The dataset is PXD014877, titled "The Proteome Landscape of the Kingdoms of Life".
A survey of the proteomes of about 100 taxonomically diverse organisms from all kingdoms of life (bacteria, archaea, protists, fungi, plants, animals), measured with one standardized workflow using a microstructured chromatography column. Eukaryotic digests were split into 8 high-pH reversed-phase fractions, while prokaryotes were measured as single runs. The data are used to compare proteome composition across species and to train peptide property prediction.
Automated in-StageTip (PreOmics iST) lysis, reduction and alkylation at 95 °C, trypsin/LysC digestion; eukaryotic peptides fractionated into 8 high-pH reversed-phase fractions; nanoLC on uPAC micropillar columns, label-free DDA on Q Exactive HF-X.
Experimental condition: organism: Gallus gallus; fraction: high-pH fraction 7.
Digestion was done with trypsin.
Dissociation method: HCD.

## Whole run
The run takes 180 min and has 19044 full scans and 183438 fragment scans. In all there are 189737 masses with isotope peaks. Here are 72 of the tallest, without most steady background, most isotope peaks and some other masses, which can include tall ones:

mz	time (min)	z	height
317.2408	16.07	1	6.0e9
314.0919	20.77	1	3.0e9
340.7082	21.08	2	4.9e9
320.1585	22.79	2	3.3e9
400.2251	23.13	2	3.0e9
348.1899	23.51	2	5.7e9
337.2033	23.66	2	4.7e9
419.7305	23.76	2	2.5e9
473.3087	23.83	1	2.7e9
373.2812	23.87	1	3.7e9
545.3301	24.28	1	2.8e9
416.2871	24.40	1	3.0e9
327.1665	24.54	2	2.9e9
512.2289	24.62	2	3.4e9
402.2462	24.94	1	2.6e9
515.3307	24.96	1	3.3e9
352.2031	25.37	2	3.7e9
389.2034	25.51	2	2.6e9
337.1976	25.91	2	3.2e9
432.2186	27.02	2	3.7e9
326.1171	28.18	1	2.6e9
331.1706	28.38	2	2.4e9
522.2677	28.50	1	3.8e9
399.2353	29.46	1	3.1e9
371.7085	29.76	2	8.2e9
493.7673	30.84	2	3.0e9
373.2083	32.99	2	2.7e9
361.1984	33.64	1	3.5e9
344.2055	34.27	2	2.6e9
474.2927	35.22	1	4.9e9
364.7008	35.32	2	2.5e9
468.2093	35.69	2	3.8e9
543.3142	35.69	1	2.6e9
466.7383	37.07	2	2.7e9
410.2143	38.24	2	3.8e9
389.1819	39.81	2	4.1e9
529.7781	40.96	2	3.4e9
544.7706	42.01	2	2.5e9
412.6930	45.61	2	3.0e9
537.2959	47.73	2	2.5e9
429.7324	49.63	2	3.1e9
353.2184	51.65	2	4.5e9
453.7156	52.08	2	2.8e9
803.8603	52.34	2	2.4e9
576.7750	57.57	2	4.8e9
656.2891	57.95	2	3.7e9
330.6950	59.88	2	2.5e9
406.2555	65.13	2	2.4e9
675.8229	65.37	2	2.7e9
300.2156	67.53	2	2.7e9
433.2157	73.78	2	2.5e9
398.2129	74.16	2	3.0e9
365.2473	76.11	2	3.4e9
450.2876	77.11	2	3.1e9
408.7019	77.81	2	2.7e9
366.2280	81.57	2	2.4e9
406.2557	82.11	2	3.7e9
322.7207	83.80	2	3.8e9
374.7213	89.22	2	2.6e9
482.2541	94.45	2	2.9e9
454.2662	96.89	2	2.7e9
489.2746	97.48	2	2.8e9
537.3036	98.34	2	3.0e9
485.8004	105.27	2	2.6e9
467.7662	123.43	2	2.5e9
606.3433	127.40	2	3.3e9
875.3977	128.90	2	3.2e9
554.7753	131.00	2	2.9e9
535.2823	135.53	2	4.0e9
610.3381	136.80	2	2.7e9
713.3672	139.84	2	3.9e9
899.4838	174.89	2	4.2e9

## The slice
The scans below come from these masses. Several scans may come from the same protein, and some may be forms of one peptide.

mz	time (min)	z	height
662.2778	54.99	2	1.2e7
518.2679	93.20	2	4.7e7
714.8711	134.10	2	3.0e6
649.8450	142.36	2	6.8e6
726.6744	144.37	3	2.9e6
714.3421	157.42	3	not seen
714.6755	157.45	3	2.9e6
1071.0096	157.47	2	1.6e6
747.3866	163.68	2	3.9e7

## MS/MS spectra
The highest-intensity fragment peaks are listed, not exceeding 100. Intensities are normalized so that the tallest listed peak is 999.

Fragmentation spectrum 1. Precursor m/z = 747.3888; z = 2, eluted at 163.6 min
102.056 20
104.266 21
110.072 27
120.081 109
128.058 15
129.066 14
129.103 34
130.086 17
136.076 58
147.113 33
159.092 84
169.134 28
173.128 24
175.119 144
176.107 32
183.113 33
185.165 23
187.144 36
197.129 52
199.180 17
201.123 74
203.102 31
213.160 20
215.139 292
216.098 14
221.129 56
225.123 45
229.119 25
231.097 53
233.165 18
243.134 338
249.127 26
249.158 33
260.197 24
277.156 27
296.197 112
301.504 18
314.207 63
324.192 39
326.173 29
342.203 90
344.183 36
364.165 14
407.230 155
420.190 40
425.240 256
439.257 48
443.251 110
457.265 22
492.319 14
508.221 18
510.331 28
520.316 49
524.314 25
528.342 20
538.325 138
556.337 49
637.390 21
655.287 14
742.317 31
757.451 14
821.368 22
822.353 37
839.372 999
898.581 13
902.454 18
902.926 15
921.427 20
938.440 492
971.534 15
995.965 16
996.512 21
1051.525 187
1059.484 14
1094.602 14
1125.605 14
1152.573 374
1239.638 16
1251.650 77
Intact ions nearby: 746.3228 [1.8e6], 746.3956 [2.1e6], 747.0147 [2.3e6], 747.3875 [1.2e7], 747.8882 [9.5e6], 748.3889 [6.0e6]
Peptide matches:
- ELVTIVPSFSMDR | confident, 99%
Protein: DNA replication complex GINS protein PSF2 (GINS2, A0A1D5PQM4)
Fragment ions:
175.119  y1
508.221  y4
655.287  y5
742.317  y6
839.372  y7
420.190  y7^2
938.440  y8
1051.525  y9
1152.573  y10
1251.650  y11
243.134  b2
342.203  b3
443.251  b4
556.337  b5
821.368  y7-H2O
822.353  y7-NH3
225.123  b2-H2O
324.192  b3-H2O
425.240  b4-H2O
538.325  b5-H2O
637.390  b6-H2O
102.056  a1
215.139  a2
314.207  a3
528.342  a5
169.134  int VP-CO
173.128  int VT-CO
183.113  int VT-H2O
185.165  int LV-CO
197.129  int VP
201.123  int VT
213.160  int LV
120.081  immonium F

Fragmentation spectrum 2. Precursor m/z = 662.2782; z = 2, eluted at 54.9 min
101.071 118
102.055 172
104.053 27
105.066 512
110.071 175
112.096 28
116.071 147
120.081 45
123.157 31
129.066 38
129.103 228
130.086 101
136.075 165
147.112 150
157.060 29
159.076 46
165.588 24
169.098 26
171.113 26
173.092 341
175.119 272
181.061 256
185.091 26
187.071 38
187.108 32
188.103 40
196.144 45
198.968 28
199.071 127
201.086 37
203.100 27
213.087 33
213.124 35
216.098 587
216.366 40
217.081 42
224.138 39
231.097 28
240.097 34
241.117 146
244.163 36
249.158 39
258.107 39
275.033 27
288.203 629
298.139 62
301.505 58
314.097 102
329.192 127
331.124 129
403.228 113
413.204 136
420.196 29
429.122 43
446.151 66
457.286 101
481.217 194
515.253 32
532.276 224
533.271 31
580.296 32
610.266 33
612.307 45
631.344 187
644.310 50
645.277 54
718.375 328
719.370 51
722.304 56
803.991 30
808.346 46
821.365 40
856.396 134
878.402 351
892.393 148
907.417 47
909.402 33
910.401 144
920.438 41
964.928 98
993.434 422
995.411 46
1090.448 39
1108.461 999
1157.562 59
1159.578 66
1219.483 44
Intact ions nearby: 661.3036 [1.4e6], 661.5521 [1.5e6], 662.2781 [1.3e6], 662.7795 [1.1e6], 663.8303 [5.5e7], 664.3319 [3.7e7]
Peptide matches:
- SQDDC[Carbamidomethyl]SVEDLR | confident, 99%
Protein: Tetraspanin (TSPAN6, E1C857)
Fragment ions:
175.119  y1
288.203  y2
403.228  y3
532.276  y4
631.344  y5
718.375  y6
878.402  y7
993.434  y8
1108.461  y9
216.098  b2
331.124  b3
446.151  b4
515.253  y4-NH3
1090.448  y9-H2O
1219.483  y10-NH3
199.071  b2-NH3
314.097  b3-NH3
429.122  b4-NH3
188.103  a2
169.098  int SV-H2O
187.108  int SV
101.071  immonium Q
102.055  immonium E

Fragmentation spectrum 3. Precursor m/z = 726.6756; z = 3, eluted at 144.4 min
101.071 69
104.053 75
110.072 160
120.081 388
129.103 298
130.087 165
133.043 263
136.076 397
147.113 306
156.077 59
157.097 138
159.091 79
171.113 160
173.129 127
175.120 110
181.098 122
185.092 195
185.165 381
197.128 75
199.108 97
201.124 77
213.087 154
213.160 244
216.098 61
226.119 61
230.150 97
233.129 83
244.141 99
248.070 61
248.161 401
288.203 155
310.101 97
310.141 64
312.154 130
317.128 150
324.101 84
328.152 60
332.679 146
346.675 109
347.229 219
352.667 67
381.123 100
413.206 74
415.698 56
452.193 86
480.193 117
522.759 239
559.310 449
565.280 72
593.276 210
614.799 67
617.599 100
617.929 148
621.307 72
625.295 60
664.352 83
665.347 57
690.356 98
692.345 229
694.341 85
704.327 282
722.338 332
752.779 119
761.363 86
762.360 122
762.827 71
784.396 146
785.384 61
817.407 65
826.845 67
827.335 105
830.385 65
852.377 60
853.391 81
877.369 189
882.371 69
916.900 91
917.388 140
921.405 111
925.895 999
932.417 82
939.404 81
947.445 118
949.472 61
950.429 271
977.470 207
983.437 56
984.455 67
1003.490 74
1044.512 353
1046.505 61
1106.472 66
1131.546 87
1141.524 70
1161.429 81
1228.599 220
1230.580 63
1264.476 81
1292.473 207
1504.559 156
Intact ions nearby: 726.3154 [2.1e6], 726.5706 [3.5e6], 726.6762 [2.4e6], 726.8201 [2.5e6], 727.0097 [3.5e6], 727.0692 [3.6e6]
Peptide matches:
- KEDTFTPMPSPYYMELTK | fairly confident, 90%
Protein: DNA replication complex GINS protein PSF2 (GINS2, A0A1D5PQM4)
Fragment ions:
147.113  y1
248.161  y2
784.396  y6
947.445  y7
1044.512  y8
522.759  y8^2
1131.546  y9
1228.599  y10
614.799  y10^2
722.338  b6
950.429  b8
129.103  y1-H2O
130.087  y1-NH3
704.327  b6-H2O
352.667  b6-H2O^2
932.417  b8-H2O
230.150  a2
694.341  a6
104.053  immonium M
120.081  immonium F
136.076  immonium Y

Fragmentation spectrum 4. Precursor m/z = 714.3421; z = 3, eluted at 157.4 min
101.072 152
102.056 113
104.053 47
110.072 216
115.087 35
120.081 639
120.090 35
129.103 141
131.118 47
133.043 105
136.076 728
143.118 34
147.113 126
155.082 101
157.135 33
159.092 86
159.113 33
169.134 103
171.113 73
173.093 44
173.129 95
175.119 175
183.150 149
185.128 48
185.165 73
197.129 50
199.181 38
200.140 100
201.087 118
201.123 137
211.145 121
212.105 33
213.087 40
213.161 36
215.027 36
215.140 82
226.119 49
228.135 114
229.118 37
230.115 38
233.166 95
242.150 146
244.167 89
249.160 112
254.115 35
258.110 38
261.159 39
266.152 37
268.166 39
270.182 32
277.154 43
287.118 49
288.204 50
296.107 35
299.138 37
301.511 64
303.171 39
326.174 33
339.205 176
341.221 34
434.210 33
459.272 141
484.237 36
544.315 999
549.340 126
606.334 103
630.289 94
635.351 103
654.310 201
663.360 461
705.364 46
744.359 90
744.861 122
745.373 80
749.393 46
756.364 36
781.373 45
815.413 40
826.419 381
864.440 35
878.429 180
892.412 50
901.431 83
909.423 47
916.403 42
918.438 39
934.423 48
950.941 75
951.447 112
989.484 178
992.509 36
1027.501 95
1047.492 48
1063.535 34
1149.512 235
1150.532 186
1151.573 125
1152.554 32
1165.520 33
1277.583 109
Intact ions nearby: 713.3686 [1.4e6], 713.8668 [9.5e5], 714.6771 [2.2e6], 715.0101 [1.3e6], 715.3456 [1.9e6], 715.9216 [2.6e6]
Peptide matches:
- EAAEGPVPLQC[Carbamidomethyl]YYGFGNLR | confident, 99%
Protein: Protein SHQ1 homolog (SHQ1, A0A8V0ZCP4)
Fragment ions:
175.119  y1
288.204  y2
459.272  y4
606.334  y5
663.360  y6
826.419  y7
989.484  y8
1149.512  y9
1277.583  y10
744.359  y12^2
201.087  b2
654.310  b7
864.440  b9
992.509  b10
1152.554  b11
254.115  b3-H2O
102.056  a1
173.093  a2
258.110  int AEG
339.205  int PLQ
101.072  immonium Q
120.081  immonium F
133.043  immonium C(cam)
136.076  immonium Y
744.861  y12^2 isotope

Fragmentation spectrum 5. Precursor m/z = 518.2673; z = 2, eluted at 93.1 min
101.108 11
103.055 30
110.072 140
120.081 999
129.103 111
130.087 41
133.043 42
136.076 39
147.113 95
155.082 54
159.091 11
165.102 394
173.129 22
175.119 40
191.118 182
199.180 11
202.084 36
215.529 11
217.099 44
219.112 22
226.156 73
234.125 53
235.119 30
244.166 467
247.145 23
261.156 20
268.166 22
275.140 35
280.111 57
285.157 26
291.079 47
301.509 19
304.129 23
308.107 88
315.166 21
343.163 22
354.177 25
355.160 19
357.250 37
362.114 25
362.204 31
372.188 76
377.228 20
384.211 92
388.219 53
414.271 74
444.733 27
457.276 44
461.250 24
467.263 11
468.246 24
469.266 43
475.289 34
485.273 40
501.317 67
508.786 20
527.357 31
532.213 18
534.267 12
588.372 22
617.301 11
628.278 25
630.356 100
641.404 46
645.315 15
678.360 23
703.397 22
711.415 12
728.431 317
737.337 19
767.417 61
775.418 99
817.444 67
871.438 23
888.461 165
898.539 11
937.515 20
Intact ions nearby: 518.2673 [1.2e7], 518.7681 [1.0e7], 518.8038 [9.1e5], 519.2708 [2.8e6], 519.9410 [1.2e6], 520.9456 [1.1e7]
Peptide matches:
- FC[Carbamidomethyl]SNLGLPK | confident, 99%
Protein: Transcription initiation factor IIB (GTF2B, A0A8V0ZTE0)
Fragment ions:
147.113  y1
244.166  y2
357.250  y3
414.271  y4
527.357  y5
641.404  y6
728.431  y7
888.461  y8
444.733  y8^2
308.107  b2
129.103  y1-H2O
130.087  y1-NH3
226.156  y2-H2O
871.438  y8-NH3
280.111  a2
202.084  int SN
268.166  int GLP
285.157  int NLG
315.166  int SNL
362.114  int C[Carbamidomethyl]SN
372.188  int SNLG
101.108  immonium K
120.081  immonium F
133.043  immonium C(cam)

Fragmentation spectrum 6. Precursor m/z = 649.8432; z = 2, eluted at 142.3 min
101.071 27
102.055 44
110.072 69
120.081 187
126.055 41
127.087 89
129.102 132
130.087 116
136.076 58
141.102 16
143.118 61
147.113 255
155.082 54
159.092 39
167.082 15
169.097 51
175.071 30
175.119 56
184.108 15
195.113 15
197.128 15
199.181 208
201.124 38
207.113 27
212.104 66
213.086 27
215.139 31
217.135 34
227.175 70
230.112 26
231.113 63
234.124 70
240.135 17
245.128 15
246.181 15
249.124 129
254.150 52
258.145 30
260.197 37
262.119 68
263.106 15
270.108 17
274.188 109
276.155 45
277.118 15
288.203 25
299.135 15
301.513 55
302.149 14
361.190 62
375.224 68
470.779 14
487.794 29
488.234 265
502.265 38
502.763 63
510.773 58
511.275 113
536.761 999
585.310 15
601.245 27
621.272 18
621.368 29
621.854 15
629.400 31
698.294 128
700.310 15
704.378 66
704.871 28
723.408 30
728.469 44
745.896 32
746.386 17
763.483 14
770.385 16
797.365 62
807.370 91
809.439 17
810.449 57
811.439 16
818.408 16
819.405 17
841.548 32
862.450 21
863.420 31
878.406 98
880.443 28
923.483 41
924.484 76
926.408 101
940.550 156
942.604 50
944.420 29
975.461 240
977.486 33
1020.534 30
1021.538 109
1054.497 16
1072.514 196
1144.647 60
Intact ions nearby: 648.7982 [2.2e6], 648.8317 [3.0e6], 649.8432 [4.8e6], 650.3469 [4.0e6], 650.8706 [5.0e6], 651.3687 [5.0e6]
Peptide matches:
- LIPPAWMDVEK | confident, 98%
Protein: DNA replication complex GINS protein PSF2 (GINS2, A0A1D5PQM4)
Fragment ions:
147.113  y1
276.155  y2
375.224  y3
807.370  y6
878.406  y7
975.461  y8
488.234  y8^2
1072.514  y9
536.761  y9^2
227.175  b2
809.439  b7
129.102  y1-H2O
130.087  y1-NH3
258.145  y2-H2O
1054.497  y9-H2O
199.181  a2
141.102  int PA-CO
169.097  int PA
195.113  int PP
601.245  int PAWMD
698.294  int PPAWMD
700.310  int PAWMDV
102.055  immonium E
159.092  immonium W

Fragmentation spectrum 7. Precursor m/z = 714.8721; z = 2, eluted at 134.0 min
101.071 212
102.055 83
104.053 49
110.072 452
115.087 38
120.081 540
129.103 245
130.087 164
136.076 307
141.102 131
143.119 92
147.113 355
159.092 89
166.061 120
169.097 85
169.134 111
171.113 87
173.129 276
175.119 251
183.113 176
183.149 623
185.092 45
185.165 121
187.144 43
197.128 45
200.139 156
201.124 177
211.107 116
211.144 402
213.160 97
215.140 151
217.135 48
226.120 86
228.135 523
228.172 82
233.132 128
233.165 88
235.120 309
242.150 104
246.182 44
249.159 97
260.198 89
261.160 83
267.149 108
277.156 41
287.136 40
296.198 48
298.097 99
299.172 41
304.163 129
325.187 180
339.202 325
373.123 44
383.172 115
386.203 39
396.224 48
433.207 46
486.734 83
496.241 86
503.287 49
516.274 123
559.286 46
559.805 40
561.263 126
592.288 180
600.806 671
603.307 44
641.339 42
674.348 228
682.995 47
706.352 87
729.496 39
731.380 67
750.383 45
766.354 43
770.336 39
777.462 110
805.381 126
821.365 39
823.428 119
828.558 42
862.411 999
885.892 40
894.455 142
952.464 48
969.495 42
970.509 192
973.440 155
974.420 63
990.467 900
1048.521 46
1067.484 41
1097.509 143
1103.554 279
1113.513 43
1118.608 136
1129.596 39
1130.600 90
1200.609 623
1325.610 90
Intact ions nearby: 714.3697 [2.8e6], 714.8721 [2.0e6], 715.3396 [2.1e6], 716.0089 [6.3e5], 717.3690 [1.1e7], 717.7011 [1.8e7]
Peptide matches:
- INPLQGMLQEER selected as M+1 | confident, 99%
Protein: Protein SHQ1 homolog (SHQ1, A0A8V0ZCP4)
Fragment ions:
175.119  y1
304.163  y2
433.207  y3
561.263  y4
674.348  y5
805.381  y6
862.411  y7
990.467  y8
1103.554  y9
1200.609  y10
600.806  y10^2
228.135  b2
325.187  b3
287.136  y2-NH3
973.440  y8-NH3
486.734  y8-H2O^2
592.288  y10-NH3^2
211.107  b2-NH3
200.139  a2
299.172  int LQG
339.202  int PLQ
396.224  int PLQG
101.071  immonium Q
102.055  immonium E
104.053  immonium M

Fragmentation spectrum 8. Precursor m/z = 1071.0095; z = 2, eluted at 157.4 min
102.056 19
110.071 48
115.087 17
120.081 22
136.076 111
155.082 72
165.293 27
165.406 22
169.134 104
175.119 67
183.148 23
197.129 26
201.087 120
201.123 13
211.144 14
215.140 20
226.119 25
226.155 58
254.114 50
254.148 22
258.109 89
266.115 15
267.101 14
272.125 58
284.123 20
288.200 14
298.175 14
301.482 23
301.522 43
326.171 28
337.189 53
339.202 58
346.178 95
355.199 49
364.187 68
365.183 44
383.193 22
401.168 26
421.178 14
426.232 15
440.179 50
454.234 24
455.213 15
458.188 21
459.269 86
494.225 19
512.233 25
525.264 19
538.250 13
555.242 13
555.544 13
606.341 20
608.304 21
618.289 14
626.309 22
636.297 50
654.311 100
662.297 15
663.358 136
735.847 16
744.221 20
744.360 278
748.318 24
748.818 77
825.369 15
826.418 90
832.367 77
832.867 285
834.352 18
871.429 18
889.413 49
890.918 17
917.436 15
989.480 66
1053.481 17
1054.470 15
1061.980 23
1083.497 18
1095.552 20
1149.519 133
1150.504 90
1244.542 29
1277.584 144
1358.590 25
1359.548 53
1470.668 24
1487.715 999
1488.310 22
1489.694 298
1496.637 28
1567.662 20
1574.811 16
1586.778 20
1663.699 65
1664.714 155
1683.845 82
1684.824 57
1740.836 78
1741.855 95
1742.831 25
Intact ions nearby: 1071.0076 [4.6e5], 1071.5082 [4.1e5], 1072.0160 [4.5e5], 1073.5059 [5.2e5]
Same neutral mass as scan 4, in a different charge state and at about the same time. Recurring here: that scan's y4, y5, y6, y7, y8, y9, y10 and y12^2.
Peptide matches:
- EAAEGPVPLQC[Carbamidomethyl]YYGFGNLR | confident, 99%
Protein: Protein SHQ1 homolog (SHQ1, A0A8V0ZCP4)
Fragment ions:
175.119  y1
288.200  y2
459.269  y4
606.341  y5
663.358  y6
826.418  y7
989.480  y8
1149.519  y9
1277.584  y10
1487.715  y12
744.360  y12^2
1586.778  y13
1683.845  y14
1740.836  y15
201.087  b2
272.125  b3
401.168  b4
458.188  b5
555.242  b6
654.311  b7
1470.668  y12-NH3
735.847  y12-NH3^2
254.114  b3-H2O
440.179  b5-H2O
636.297  b7-H2O
102.056  a1
155.082  int GP
169.134  int PV-CO
183.148  int PL-CO
197.129  int PV
211.144  int PL
258.109  int AEG
266.115  int EGP-H2O
284.123  int EGP
339.202  int PLQ
383.193  int EGPV
662.297  int PLQC[Carbamidomethyl]Y
120.081  immonium F
136.076  immonium Y

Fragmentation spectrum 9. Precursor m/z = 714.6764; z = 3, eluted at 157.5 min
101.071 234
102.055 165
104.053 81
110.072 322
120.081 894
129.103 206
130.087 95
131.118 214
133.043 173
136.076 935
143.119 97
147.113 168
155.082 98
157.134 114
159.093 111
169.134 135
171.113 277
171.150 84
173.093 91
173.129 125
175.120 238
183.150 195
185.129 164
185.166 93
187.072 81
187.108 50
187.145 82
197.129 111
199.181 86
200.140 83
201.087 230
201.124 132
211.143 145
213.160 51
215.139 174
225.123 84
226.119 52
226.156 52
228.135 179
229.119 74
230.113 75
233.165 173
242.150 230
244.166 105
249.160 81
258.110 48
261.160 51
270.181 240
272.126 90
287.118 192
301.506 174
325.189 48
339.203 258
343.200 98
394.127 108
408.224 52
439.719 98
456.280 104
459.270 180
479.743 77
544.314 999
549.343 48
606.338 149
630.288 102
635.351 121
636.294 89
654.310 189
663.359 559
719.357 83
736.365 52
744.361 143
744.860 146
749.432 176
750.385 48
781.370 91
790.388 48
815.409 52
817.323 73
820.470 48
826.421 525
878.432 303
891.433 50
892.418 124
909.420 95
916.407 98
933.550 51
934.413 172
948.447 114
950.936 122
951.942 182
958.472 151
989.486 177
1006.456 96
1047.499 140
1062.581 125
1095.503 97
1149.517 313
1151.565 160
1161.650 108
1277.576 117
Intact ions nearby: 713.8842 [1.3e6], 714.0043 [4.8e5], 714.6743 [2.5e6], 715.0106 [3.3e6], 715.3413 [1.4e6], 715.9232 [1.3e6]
Peptide matches:
- EAAEGPVPLQC[Carbamidomethyl]YYGFGNLR selected as M+1 | confident, 99%
Protein: Protein SHQ1 homolog (SHQ1, A0A8V0ZCP4)
Fragment ions:
175.120  y1
459.270  y4
606.338  y5
663.359  y6
826.421  y7
989.486  y8
1149.517  y9
1277.576  y10
744.361  y12^2
201.087  b2
272.126  b3
654.310  b7
636.294  b7-H2O
102.055  a1
173.093  a2
258.110  int AEG
339.203  int PLQ
101.071  immonium Q
120.081  immonium F
133.043  immonium C(cam)
136.076  immonium Y
744.860  y12^2 isotope

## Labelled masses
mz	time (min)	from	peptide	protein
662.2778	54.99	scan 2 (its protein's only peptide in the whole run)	SQDDC[Carbamidomethyl]SVEDLR	TSPAN6 (rests on one peptide)
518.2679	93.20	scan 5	FC[Carbamidomethyl]SNLGLPK	GTF2B
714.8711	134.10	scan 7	INPLQGMLQEER selected as M+1	SHQ1
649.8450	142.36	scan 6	LIPPAWMDVEK	GINS2
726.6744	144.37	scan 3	KEDTFTPMPSPYYMELTK	GINS2
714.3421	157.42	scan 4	EAAEGPVPLQC[Carbamidomethyl]YYGFGNLR	SHQ1
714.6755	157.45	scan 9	EAAEGPVPLQC[Carbamidomethyl]YYGFGNLR selected as M+1	SHQ1
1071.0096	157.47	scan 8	EAAEGPVPLQC[Carbamidomethyl]YYGFGNLR	SHQ1
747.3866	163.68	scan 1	ELVTIVPSFSMDR	GINS2

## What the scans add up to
- Scans 1, 3 and 6: 3 peptides of DNA replication complex GINS protein PSF2 (GINS2, A0A1D5PQM4). These scans cover residues 13-25, 60-70 and 80-97 of its 185 residues.
- Scans 4, 7, 8 and 9: 2 peptides of Protein SHQ1 homolog (SHQ1, A0A8V0ZCP4). These scans cover residues 135-153 and 484-495 of its 608 residues.